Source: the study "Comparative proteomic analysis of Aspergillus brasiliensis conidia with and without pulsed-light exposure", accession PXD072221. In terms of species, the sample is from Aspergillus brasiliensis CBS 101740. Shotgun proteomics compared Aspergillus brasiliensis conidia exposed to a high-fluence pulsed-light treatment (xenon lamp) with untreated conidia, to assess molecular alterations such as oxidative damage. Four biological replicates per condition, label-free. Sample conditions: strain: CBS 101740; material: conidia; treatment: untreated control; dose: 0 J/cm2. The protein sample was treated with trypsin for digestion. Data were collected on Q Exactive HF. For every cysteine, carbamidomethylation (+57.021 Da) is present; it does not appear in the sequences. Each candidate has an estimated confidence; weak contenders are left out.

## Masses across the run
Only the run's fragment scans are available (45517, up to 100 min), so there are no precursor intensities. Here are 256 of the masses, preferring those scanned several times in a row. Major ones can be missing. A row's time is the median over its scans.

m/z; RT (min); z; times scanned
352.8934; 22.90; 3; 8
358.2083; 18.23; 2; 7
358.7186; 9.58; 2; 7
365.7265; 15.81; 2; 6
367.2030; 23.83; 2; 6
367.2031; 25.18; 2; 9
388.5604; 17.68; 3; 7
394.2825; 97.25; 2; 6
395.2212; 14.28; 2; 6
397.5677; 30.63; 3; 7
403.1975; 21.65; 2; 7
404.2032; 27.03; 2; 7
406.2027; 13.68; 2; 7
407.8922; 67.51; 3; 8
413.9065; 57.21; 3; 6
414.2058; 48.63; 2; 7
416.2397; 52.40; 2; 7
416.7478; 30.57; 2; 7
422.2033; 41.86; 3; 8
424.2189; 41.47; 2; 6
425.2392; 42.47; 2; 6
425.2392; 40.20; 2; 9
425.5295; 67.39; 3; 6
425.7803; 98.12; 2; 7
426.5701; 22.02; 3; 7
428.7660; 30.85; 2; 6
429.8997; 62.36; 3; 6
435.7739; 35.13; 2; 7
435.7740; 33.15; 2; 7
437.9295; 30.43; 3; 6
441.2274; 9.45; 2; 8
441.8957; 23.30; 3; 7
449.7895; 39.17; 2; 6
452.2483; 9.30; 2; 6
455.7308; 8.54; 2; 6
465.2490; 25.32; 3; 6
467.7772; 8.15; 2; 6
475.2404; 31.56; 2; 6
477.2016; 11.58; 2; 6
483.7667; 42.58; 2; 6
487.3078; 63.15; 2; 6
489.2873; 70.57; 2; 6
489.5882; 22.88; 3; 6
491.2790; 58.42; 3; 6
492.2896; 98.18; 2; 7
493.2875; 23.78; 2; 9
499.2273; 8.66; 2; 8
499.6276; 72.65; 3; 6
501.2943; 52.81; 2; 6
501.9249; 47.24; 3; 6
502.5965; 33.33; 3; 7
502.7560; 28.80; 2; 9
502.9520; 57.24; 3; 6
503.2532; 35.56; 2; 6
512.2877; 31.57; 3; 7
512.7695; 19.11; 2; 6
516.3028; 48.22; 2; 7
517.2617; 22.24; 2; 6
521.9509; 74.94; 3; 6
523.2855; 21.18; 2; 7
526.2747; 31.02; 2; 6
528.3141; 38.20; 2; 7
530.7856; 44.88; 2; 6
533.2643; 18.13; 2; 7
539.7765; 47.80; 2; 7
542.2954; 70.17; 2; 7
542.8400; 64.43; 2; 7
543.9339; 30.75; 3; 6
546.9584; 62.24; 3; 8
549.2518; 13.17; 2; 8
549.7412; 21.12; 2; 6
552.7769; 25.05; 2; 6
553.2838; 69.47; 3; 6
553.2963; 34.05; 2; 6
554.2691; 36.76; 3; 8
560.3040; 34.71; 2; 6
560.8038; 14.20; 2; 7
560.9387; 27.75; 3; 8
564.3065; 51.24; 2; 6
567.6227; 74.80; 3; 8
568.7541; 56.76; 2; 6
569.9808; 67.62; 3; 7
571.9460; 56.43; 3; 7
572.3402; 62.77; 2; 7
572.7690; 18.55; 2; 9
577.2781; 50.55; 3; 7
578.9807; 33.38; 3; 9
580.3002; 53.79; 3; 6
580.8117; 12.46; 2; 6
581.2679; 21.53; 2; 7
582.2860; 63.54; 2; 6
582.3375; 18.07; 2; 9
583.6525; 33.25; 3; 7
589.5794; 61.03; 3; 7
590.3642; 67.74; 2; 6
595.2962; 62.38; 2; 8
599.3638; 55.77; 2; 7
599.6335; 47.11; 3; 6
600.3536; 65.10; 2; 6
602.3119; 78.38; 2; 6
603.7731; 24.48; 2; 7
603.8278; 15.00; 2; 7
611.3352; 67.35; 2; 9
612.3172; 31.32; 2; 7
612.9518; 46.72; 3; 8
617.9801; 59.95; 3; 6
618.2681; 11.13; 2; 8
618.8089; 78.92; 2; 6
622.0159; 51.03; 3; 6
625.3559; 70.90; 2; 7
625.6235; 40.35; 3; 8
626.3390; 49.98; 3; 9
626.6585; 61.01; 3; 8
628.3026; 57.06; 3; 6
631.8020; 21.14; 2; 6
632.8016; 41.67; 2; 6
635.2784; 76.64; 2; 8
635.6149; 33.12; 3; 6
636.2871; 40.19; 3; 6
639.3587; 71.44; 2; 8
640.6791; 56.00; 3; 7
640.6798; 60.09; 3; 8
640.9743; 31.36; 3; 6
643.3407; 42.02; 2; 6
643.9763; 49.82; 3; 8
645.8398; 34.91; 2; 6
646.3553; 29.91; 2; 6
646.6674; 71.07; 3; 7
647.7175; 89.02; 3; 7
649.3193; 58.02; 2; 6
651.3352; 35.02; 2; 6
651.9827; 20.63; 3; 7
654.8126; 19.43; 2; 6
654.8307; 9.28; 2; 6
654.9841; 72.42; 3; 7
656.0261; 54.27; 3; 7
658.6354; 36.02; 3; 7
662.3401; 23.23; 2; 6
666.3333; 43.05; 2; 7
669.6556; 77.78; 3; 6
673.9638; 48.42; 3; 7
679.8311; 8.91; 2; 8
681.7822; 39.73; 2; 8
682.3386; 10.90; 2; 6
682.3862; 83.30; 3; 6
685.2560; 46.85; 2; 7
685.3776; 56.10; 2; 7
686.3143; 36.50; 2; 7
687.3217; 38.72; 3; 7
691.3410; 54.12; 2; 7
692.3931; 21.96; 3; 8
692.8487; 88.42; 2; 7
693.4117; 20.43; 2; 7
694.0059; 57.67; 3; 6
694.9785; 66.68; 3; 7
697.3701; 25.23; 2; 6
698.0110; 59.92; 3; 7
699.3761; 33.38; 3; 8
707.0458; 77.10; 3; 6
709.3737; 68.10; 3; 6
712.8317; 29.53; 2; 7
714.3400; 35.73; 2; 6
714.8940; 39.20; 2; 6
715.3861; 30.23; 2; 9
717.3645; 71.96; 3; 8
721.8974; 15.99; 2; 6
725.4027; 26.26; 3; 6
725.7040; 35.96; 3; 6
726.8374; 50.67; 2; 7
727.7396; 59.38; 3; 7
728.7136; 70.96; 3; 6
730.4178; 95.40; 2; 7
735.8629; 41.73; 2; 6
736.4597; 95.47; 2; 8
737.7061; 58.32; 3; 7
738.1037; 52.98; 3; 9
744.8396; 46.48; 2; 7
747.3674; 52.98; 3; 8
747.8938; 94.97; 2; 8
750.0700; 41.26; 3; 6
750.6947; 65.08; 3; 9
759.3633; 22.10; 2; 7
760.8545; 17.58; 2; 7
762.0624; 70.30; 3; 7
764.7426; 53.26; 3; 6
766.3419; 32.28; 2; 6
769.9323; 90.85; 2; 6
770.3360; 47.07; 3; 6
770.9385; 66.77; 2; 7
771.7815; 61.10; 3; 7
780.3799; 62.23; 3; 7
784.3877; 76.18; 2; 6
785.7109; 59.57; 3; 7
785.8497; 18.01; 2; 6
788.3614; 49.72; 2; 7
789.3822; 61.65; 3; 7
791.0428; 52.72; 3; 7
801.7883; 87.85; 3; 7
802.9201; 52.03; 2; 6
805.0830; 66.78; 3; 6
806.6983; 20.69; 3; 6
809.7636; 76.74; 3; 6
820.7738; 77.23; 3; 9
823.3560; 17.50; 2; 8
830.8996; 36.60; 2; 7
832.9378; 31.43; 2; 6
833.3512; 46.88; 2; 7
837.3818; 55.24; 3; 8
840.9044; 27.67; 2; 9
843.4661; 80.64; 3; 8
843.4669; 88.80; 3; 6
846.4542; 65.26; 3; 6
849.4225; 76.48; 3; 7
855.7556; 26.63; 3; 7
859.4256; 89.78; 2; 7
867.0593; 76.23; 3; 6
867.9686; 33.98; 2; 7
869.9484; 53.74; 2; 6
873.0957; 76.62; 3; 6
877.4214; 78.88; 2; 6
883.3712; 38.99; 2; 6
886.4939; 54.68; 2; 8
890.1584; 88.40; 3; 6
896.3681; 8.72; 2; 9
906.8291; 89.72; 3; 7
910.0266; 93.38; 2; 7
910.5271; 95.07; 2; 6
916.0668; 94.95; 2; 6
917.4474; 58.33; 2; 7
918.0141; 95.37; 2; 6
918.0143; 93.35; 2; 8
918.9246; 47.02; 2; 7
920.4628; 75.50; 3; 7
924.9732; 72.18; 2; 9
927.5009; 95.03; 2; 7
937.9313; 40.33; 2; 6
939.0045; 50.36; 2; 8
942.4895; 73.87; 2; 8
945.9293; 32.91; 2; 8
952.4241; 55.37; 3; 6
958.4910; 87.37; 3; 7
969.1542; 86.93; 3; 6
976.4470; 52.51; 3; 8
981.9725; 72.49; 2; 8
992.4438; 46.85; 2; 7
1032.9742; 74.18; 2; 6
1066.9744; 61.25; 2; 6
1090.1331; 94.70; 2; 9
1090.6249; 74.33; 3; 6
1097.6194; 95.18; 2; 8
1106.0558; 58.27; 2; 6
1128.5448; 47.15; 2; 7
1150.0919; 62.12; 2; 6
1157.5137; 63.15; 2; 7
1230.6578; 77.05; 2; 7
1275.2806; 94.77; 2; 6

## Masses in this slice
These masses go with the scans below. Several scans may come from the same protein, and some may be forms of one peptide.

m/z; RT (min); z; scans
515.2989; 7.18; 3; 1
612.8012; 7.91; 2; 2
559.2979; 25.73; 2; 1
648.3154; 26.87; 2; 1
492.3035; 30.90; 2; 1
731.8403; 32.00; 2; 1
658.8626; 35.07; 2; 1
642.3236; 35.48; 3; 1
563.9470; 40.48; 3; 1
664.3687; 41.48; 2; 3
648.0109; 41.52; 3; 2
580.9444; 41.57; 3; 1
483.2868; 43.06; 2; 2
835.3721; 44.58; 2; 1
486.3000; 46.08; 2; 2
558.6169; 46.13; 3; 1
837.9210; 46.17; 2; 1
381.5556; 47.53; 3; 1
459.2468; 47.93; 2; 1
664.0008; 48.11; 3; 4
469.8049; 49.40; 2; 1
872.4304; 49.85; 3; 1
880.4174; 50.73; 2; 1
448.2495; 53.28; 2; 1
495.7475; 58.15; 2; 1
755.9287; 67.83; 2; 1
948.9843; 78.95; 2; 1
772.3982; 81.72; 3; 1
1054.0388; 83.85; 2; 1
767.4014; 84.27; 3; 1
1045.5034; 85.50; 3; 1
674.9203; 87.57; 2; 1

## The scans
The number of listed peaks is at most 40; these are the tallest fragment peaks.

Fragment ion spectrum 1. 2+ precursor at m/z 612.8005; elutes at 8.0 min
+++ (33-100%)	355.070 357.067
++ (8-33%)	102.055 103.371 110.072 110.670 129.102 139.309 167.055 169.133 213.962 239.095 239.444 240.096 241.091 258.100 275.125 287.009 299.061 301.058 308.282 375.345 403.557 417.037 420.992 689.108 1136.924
Proposed sequence: no confident match

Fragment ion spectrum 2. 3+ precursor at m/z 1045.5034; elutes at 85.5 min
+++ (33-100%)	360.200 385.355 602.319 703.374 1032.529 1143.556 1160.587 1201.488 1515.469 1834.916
Proposed sequence: EDDRAEEIAGDVFGLEDIQTDITEIGQR
Assignment confidence: 0.90
Alternatives: none
Annotated peaks:
y3	360.200
y5	602.319
y6	703.374
y9	1032.529
y10-NH3	1143.556
y10	1160.587
b11	1201.488
y16	1834.916

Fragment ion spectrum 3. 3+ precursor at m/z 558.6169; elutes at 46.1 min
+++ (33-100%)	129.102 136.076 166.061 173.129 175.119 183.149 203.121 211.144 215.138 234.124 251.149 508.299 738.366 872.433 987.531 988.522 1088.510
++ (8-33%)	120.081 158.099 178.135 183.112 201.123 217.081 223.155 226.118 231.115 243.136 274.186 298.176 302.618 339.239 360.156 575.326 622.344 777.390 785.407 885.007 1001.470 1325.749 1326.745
Proposed sequence: MVELLSESYNPHVR
Assignment confidence: 0.99
Alternatives: none
Annotated peaks:
imm. Y	136.076
y1	175.119
a2	203.121
b2	231.115
y2	274.186
b3	360.156
y4	508.299
y5	622.344
y6	785.407
y7	872.433
y8	1001.470
y9	1088.510

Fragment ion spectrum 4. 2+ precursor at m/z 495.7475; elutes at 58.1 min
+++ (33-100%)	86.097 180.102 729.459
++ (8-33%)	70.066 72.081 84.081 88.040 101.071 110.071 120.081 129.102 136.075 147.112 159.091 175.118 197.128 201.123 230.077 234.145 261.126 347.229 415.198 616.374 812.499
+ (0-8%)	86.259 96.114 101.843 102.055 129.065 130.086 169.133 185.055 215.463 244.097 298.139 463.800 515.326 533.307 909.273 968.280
Proposed sequence: DNLDWLSK
Assignment confidence: 0.99
Alternatives: none
Annotated peaks:
imm. K-NH3	84.081
imm. L/I	86.097
a1	88.040
y1-H2O	129.102
y1-NH3	130.086
y1	147.112
imm. W	159.091
b2	230.077
y2	234.145
y3	347.229
internal LDW	415.198
y4	533.307

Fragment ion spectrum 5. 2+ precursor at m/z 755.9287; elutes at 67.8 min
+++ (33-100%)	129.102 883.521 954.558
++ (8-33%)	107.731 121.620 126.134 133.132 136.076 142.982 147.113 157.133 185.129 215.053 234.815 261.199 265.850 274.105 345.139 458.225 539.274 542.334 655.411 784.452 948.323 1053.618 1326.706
Proposed sequence: ALSDAVAVELGGPALK
Assignment confidence: 0.99
Alternatives: none
Annotated peaks:
y1-H2O	129.102
y1	147.113
a2	157.133
b2	185.129
b5	458.225
b6-H2O	539.274
y6	542.334
y7	655.411
y8	784.452
y9	883.521
y10	954.558
y11	1053.618
y14	1326.706

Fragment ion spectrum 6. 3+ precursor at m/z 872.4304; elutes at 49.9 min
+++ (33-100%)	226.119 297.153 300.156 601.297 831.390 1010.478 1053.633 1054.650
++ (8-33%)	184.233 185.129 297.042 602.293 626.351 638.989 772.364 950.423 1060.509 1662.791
Proposed sequence: ALDPQASVATPLKEQ[+0.9840]DSFDPDNQK
Assignment confidence: 0.75
Alternatives: ALDPQASVATPLKEQDSFDPDNQK with an M+1 precursor (prob. 0.10)
Annotated peaks (best match):
b2	185.129
internal PQ	226.119
b3	300.156
y5	601.297
y14²⁺	831.390
y8	950.423
y18²⁺	1010.478

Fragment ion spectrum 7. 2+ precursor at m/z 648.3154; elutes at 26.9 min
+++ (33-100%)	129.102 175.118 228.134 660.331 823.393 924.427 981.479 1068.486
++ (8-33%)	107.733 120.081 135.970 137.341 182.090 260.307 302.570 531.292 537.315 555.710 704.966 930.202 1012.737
Proposed sequence: LNSGTYENEIR
Assignment confidence: 0.99
Alternatives: none
Annotated peaks:
y1	175.118
b2	228.134
y4	531.292
y5	660.331
y6	823.393
y7	924.427
y8	981.479
y9	1068.486

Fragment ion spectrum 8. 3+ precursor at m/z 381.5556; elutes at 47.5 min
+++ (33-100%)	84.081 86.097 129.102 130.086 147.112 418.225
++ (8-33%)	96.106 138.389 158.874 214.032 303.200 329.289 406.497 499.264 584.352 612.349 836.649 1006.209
Proposed sequence: NIRDILDGVK
Assignment confidence: 0.99
Alternatives: none
Annotated peaks:
imm. K-NH3	84.081
imm. L/I	86.097
y1-H2O	129.102
y1-NH3	130.086
y1	147.112
y3	303.200
y4	418.225
b4	499.264
a5	584.352
b5	612.349

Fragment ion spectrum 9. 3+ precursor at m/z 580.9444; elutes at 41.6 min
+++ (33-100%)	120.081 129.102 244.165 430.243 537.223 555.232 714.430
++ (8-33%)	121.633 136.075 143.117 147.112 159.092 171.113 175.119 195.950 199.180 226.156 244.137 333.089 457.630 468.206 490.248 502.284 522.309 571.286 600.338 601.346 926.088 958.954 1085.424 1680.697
Proposed sequence: VHACSPCSGELLWPK
Assignment confidence: 0.90
Alternatives: none
Annotated peaks:
y1-H2O	129.102
y1	147.112
imm. W	159.092
y2-H2O	226.156
y2	244.165
y3	430.243
b4	468.206
b5-H2O	537.223
b5	555.232
b10	1085.424

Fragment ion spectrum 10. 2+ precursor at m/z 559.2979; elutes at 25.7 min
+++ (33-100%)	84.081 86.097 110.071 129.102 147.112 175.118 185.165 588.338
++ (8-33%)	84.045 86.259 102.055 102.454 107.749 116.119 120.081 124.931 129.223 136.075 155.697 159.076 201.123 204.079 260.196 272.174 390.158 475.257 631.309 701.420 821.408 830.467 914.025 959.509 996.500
Proposed sequence: ASEEILQTAR
Assignment confidence: 0.99
Alternatives: none
Annotated peaks:
imm. E-H2O	84.045
imm. L/I	86.097
imm. E	102.055
b2	159.076
y1	175.118
y4	475.257
y5	588.338
y6	701.420
y7	830.467
y8	959.509

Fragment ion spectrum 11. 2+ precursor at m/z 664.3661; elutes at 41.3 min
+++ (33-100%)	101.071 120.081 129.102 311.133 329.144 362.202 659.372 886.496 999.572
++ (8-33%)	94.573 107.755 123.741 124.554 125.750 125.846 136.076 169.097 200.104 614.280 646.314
Proposed sequence: EAQLGGIPTVTNK
Assignment confidence: 0.90
Alternatives: none
Annotated peaks:
imm. Q	101.071
y1-H2O	129.102
internal AQ	200.104
b3-H2O	311.133
b3	329.144
y3	362.202
y6	659.372
y9	886.496
y10	999.572

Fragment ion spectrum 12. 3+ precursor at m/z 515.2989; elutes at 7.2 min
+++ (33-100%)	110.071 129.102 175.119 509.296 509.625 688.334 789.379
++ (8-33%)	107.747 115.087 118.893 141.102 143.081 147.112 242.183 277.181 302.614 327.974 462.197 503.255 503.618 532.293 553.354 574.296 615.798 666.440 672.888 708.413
Proposed sequence: QAKEQGVHLHLKR
Assignment confidence: 0.90
Alternatives: none
Annotated peaks:
imm. H	110.071
y1	175.119
y4²⁺	277.181
p-H2O³⁺	509.296
p-NH3³⁺	509.625
y4	553.354
y5	666.440
y11²⁺	672.888
y12²⁺	708.413

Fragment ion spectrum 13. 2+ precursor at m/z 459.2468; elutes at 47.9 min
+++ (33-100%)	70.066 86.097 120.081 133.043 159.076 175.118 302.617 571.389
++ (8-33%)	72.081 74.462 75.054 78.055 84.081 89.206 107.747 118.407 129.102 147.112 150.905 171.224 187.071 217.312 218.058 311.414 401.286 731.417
Proposed sequence: DACGLLLR
Assignment confidence: 0.95
Alternatives: none
Annotated peaks:
imm. L/I	86.097
imm. C(cam)	133.043
a2	159.076
y1	175.118
b2	187.071
internal CG	218.058
y3	401.286
y5	571.389
y6	731.417

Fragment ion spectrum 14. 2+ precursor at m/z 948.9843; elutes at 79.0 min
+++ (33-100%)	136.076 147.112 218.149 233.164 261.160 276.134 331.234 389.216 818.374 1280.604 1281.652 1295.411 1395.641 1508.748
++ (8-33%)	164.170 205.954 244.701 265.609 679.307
Proposed sequence: LFQLDSGGEFEETIIAK
Assignment confidence: 0.90
Alternatives: none
Annotated peaks:
y1	147.112
y2	218.149
a2	233.164
b2	261.160
internal FQ	276.134
y3	331.234
b3	389.216
y13	1395.641
y14	1508.748

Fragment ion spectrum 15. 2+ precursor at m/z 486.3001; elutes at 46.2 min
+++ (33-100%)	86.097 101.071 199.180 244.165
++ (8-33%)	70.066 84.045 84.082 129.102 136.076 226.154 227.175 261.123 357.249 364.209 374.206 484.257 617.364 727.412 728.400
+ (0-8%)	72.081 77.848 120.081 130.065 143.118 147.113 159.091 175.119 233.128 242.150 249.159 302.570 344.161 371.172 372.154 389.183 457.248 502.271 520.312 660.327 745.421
Proposed sequence: LLQPYLPK
Assignment confidence: 0.99
Alternatives: none
Annotated peaks:
imm. P	70.066
imm. Q-NH3	84.045
imm. K-NH3	84.082
imm. L/I	86.097
imm. Q	101.071
y1-H2O	129.102
imm. Y	136.076
y1	147.113
a2	199.180
y2-H2O	226.154
b2	227.175
internal PY-CO	233.128
internal LQ	242.150
y2	244.165
internal PY	261.123
y3	357.249
internal PYL	374.206
internal QPY	389.183
y4	520.312
y5	617.364
y6-NH3	728.400
y6	745.421

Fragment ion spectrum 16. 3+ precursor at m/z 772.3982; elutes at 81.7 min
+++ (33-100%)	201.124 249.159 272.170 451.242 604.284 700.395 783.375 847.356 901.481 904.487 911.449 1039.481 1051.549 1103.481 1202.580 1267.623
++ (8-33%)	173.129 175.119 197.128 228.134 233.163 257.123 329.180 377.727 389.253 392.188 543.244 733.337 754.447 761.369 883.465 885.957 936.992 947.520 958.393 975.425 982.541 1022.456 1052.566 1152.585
Proposed sequence: QGALISLAM[+15.9949]VLVQQNEAM[+15.9949]NPR
Assignment confidence: 0.99
Alternatives: none
Annotated peaks:
y1	175.119
b3	257.123
y2	272.170
y9-H2O²⁺	543.244
y5	604.284
y6	733.337
b8	754.447
y7-CH4SO	783.375
y7	847.356
b9-H2O	883.465
b9	901.481
y8-NH3	958.393
y8	975.425
b10-H2O	982.541
y9-CH4SO	1039.481
y9	1103.481
y10	1202.580
Apparently also in the isolation window: LYDTFGFPVDLTR (2+), giving y6 700.395, y8 904.487, y9 1051.549, y11 1267.623

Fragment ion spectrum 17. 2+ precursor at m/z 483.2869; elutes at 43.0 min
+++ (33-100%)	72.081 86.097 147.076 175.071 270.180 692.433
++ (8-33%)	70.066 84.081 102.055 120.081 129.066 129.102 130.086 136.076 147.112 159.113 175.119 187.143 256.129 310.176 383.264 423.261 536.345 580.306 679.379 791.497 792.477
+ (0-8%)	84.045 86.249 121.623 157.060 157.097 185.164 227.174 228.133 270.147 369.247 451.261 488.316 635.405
Proposed sequence: SSVGVLLYK
Assignment confidence: 0.99
Alternatives: none
Annotated peaks:
imm. V	72.081
imm. K-NH3	84.081
imm. L/I	86.097
y1-H2O	129.102
y1-NH3	130.086
imm. Y	136.076
a2	147.076
y1	147.112
b2-H2O	157.060
internal VG	157.097
b2	175.071
internal LL	227.174
b3-H2O	256.129
internal GVL	270.180
y2	310.176
internal VGVL	369.247
internal GVLL	383.264
y3	423.261
y4	536.345
y5	635.405
y6	692.433
y7	791.497

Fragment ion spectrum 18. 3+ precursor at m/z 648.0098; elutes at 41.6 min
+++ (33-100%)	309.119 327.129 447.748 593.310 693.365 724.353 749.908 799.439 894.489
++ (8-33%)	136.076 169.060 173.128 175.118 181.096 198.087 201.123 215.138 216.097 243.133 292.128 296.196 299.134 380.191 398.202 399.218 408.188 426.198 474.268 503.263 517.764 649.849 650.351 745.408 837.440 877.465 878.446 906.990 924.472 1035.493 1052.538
Proposed sequence: EGGTVLSIYQPPGNTRPR
Assignment confidence: 0.99
Alternatives: none
Annotated peaks:
imm. Y	136.076
b2-H2O	169.060
internal TV-CO	173.128
y1	175.118
internal TV	201.123
a3	216.097
internal YQ	292.128
b4-H2O	327.129
internal QPPG	380.191
y7²⁺	399.218
b5-H2O	426.198
y8²⁺	447.748
y9-NH3²⁺	503.263
y10²⁺	593.310
y11²⁺	649.849
y11²⁺+i	650.351
y12²⁺	693.365
y13²⁺	749.908
y14²⁺	799.439
y8-NH3	877.465
y8	894.489
y17²⁺	906.990

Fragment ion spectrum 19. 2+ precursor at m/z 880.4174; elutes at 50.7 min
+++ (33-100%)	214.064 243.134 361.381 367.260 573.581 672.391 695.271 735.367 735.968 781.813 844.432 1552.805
Proposed sequence: IETDNDEVGDPLTDVK
Assignment confidence: 0.60
Alternatives: none
Annotated peaks:
b2	243.134
y6	672.391
y8	844.432

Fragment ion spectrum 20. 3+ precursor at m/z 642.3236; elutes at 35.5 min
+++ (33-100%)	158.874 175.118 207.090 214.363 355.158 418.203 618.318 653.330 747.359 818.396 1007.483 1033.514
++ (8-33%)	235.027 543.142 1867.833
Proposed sequence: EARQPAPAADVAESLQDR with an M+1 precursor
Assignment confidence: 0.90
Alternatives: none
Annotated peaks:
y1	175.118
internal PAAD	355.158
y3	418.203
y5	618.318
b6	653.330
y6	747.359
y7	818.396
b10	1007.483

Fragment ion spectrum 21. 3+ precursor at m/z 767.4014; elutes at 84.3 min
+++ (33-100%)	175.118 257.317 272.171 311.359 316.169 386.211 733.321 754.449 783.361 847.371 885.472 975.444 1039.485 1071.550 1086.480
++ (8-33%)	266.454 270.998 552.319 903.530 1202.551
Proposed sequence: QGALISLAMVLVQQNEAM[+15.9949]NPR with an M+1 precursor
Assignment confidence: 0.90
Alternatives: none
Annotated peaks:
y1	175.118
y2	272.171
internal LAM	316.169
y3	386.211
b6-H2O	552.319
y6	733.321
b8	754.449
y7	847.371
b9	885.472
y8	975.444
y9-CH4SO	1039.485
y9-NH3	1086.480
y10	1202.551

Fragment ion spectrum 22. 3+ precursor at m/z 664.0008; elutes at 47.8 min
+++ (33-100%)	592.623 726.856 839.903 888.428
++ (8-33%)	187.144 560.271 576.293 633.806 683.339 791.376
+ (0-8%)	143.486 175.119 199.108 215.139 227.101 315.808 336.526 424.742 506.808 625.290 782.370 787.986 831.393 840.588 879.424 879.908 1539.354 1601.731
Proposed sequence: no peptide assigned

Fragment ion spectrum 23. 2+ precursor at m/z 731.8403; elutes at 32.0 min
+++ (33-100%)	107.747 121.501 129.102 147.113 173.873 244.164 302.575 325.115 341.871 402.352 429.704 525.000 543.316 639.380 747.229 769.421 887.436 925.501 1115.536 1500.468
Proposed sequence: ESMDIDQTPTTPK
Assignment confidence: 0.90
Alternatives: none
Annotated peaks:
y1-H2O	129.102
y1	147.113
y2	244.164
y5	543.316
y8	887.436
y10	1115.536

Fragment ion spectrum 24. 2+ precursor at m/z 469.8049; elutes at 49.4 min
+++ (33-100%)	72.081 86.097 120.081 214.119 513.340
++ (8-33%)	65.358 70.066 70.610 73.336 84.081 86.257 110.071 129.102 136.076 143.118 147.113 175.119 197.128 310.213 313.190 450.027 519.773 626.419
Proposed sequence: VNVIPVIGK
Assignment confidence: 0.75
Alternatives: none
Annotated peaks:
imm. P	70.066
imm. V	72.081
imm. K-NH3	84.081
imm. L/I	86.097
y1-H2O	129.102
y1	147.113
internal PV	197.128
b2	214.119
internal VIP	310.213
b3	313.190
y5	513.340
y6	626.419

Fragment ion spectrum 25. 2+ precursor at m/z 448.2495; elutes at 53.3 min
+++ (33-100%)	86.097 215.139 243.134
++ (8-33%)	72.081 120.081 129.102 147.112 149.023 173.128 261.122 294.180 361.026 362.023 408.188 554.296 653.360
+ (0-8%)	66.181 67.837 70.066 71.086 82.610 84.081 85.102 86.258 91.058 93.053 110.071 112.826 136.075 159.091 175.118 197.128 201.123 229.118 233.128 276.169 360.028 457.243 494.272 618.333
Proposed sequence: LEVPYFK
Assignment confidence: 0.99
Alternatives: none
Annotated peaks:
imm. P	70.066
imm. V	72.081
imm. K-NH3	84.081
imm. L/I	86.097
imm. F	120.081
y1-H2O	129.102
imm. Y	136.075
y1	147.112
internal VP	197.128
internal EV-CO	201.123
a2	215.139
internal EV	229.118
internal PY-CO	233.128
b2	243.134
internal PY	261.122
y2-H2O	276.169
y2	294.180
internal PYF	408.188
y3	457.243
y4	554.296
y5	653.360

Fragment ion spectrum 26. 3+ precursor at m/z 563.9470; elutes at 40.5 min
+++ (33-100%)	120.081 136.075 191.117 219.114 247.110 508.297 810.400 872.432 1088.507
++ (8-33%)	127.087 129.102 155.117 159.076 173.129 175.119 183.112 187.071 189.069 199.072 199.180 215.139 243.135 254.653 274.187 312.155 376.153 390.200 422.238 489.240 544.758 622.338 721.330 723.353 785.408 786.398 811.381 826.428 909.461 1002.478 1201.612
Relative to scan 3, this peptide measures about 15.99 Da heavier. The peaks in common include scan 3's y1, y2, y4, y5, y6, y7 and y9. Moved by the same mass: that scan's b2 to 247.110, b3 to 376.153.
Proposed sequence: M[+15.9949]VELLSESYNPHVR
Assignment confidence: 0.99
Alternatives: none
Annotated peaks:
imm. Y	136.075
y1	175.119
b2-CH4SO	183.112
internal EL-CO	215.139
a2	219.114
internal EL	243.135
b2	247.110
y4²⁺	254.653
y2	274.187
b3-CH4SO	312.155
b3	376.153
b4	489.240
y4	508.297
y9²⁺	544.758
y5	622.338
y6	785.408
y7	872.432
y9	1088.507

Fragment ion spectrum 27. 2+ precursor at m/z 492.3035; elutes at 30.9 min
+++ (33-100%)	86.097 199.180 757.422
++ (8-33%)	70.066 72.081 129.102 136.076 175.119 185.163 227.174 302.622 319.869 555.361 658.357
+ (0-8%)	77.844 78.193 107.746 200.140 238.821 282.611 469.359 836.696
Proposed sequence: unassigned

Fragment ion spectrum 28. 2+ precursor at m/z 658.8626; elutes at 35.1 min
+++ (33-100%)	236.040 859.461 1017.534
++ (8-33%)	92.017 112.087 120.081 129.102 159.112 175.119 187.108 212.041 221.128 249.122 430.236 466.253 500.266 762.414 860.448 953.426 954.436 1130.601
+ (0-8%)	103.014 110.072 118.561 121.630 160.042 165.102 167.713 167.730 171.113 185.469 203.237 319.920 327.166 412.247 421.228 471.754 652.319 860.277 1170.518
Proposed sequence: SVIGTPGTGTASLR
Assignment confidence: 0.90
Alternatives: none
Annotated peaks:
imm. R-NH3	112.087
a2	159.112
internal IG	171.113
y1	175.119
b2	187.108
y9-H2O²⁺	421.228
y9²⁺	430.236
y10-H2O²⁺	471.754
y11-H2O²⁺	500.266
y8	762.414
y9	859.461
y11	1017.534

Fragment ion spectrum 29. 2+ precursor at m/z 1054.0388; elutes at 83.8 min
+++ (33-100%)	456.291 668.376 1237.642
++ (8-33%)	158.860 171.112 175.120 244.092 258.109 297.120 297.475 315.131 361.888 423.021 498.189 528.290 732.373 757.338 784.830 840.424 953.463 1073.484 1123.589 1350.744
Proposed sequence: QEAADELINGLLGDPDPALR
Assignment confidence: 0.90
Alternatives: none
Annotated peaks:
internal GL	171.112
y1	175.120
b2	258.109
y4	456.291
b5-NH3	498.189
y6	668.376
b7	757.338
y8	840.424
y12	1237.642
y13	1350.744

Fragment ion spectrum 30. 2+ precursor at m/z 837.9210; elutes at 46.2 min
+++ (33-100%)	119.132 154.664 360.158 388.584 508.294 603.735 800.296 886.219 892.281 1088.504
Proposed sequence: MVELLSESYNPHVR with an M+1 precursor
Assignment confidence: 0.60
Alternatives: none
Annotated peaks:
b3	360.158
y4	508.294
y9	1088.504

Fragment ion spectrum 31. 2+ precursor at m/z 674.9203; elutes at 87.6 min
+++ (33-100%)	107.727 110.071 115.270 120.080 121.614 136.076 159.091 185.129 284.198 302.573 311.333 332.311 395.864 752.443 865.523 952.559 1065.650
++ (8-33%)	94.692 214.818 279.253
Proposed sequence: IAVLSLGFILFR
Assignment confidence: 0.90
Alternatives: none
Annotated peaks:
imm. F	120.080
b2	185.129
b3	284.198
y6	752.443
y7	865.523
y8	952.559
y9	1065.650

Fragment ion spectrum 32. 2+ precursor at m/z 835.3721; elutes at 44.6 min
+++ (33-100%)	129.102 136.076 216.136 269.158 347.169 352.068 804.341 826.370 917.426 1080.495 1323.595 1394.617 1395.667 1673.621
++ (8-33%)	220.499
Proposed sequence: QFAQDYLDESPNSR
Assignment confidence: 0.85
Alternatives: none
Annotated peaks:
imm. Y	136.076
b3	347.169
y7	804.341
p-H2O²⁺	826.370
y8	917.426
y9	1080.495
y11	1323.595
y12	1394.617

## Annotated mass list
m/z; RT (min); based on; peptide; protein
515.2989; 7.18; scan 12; QAKEQGVHLHLKR; 60S ribosomal protein L21 (A0A1L9UUU2)
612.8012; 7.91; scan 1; unknown; -
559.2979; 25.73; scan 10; ASEEILQTAR; Isochorismatase-like domain-containing protein (A0A1L9UHC8)
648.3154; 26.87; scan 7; LNSGTYENEIR; Nuclear pore protein (A0A1L9UYV9)
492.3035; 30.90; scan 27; unknown; -
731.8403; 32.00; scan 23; ESMDIDQTPTTPK; 26S proteasome regulatory subunit RPN2 (A0A1L9UHK3)
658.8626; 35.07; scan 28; SVIGTPGTGTASLR; Nuclear pore protein (A0A1L9UYV9)
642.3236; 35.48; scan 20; EARQPAPAADVAESLQDR with an M+1 precursor; 26S proteasome regulatory subunit RPN2 (A0A1L9UHK3)
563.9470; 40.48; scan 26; M[+15.9949]VELLSESYNPHVR; 26S proteasome regulatory subunit RPN2 (A0A1L9UHK3)
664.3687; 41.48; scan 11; EAQLGGIPTVTNK; Nuclear pore protein (A0A1L9UYV9)
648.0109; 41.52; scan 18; EGGTVLSIYQPPGNTRPR; Enoyl reductase (ER) domain-containing protein (A0A1L9U371)
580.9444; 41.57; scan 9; VHACSPCSGELLWPK; Enoyl reductase (ER) domain-containing protein (A0A1L9U371)
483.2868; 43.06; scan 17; SSVGVLLYK; 60S ribosomal protein L21 (A0A1L9UUU2)
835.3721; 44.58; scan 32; QFAQDYLDESPNSR; Nuclear pore protein (A0A1L9UYV9)
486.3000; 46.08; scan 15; LLQPYLPK; 26S proteasome regulatory subunit RPN2 (A0A1L9UHK3)
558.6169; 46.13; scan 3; MVELLSESYNPHVR; 26S proteasome regulatory subunit RPN2 (A0A1L9UHK3)
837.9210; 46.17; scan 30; MVELLSESYNPHVR with an M+1 precursor (uncertain); 26S proteasome regulatory subunit RPN2 (A0A1L9UHK3), if the peptide is right
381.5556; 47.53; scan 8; NIRDILDGVK; 26S proteasome regulatory subunit RPN2 (A0A1L9UHK3)
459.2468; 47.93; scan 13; DACGLLLR; Nuclear pore protein (A0A1L9UYV9)
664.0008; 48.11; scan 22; unknown; -
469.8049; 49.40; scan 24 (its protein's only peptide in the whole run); VNVIPVIGK (uncertain); Septin-type G domain-containing protein (A0A1L9ULK2), if the peptide is right (rests on one peptide)
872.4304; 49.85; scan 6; ALDPQASVATPLKEQ[+0.9840]DSFDPDNQK (uncertain); Nuclear pore protein (A0A1L9UYV9)
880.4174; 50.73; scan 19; IETDNDEVGDPLTDVK (uncertain); Chromosome disjunction protein 3 (A0A1L9USP8), if the peptide is right
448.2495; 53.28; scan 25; LEVPYFK; 26S proteasome regulatory subunit RPN2 (A0A1L9UHK3)
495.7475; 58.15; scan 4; DNLDWLSK; 26S proteasome regulatory subunit RPN2 (A0A1L9UHK3)
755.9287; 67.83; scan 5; ALSDAVAVELGGPALK; Nuclear pore protein (A0A1L9UYV9)
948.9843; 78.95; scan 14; LFQLDSGGEFEETIIAK; 26S proteasome regulatory subunit RPN2 (A0A1L9UHK3)
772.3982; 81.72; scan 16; QGALISLAM[+15.9949]VLVQQNEAM[+15.9949]NPR; 26S proteasome regulatory subunit RPN2 (A0A1L9UHK3)
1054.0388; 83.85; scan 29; QEAADELINGLLGDPDPALR; 26S proteasome regulatory subunit RPN2 (A0A1L9UHK3)
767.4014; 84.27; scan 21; QGALISLAMVLVQQNEAM[+15.9949]NPR with an M+1 precursor; 26S proteasome regulatory subunit RPN2 (A0A1L9UHK3)
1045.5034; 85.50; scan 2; EDDRAEEIAGDVFGLEDIQTDITEIGQR; Nuclear pore protein (A0A1L9UYV9)
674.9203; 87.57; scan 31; IAVLSLGFILFR; 26S proteasome regulatory subunit RPN2 (A0A1L9UHK3)

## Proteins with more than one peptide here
- Scans 2, 5, 6, 7, 11, 13, 28 and 32: 8 peptides of Nuclear pore protein (ASPBRDRAFT_35918, A0A1L9UYV9). These scans cover residues 156-179, 278-291, 387-400, 435-447, 587-614, 824-839, 893-900 and 973-983 of its 1026 residues.
- Scans 3, 4, 8, 14, 15, 16, 20, 21, 23, 25, 26, 29 and 31: 11 peptides of 26S proteasome regulatory subunit RPN2 (ASPBRDRAFT_605661, A0A1L9UHK3). These scans cover residues 89-105, 404-413, 470-477, 504-511, 653-672, 710-721, 729-742, 778-798, 888-894, 946-958 and 1081-1098 of its 1156 residues. Scan 30 may belong here too.
- Scans 9 and 18: 2 peptides of Enoyl reductase (ER) domain-containing protein (ASPBRDRAFT_164088, A0A1L9U371). These scans cover residues 37-51 and 242-259 of its 328 residues.
- Scans 12 and 17: 2 peptides of 60S ribosomal protein L21 (ASPBRDRAFT_37781, A0A1L9UUU2). These scans cover residues 19-27 and 67-79 of its 107 residues.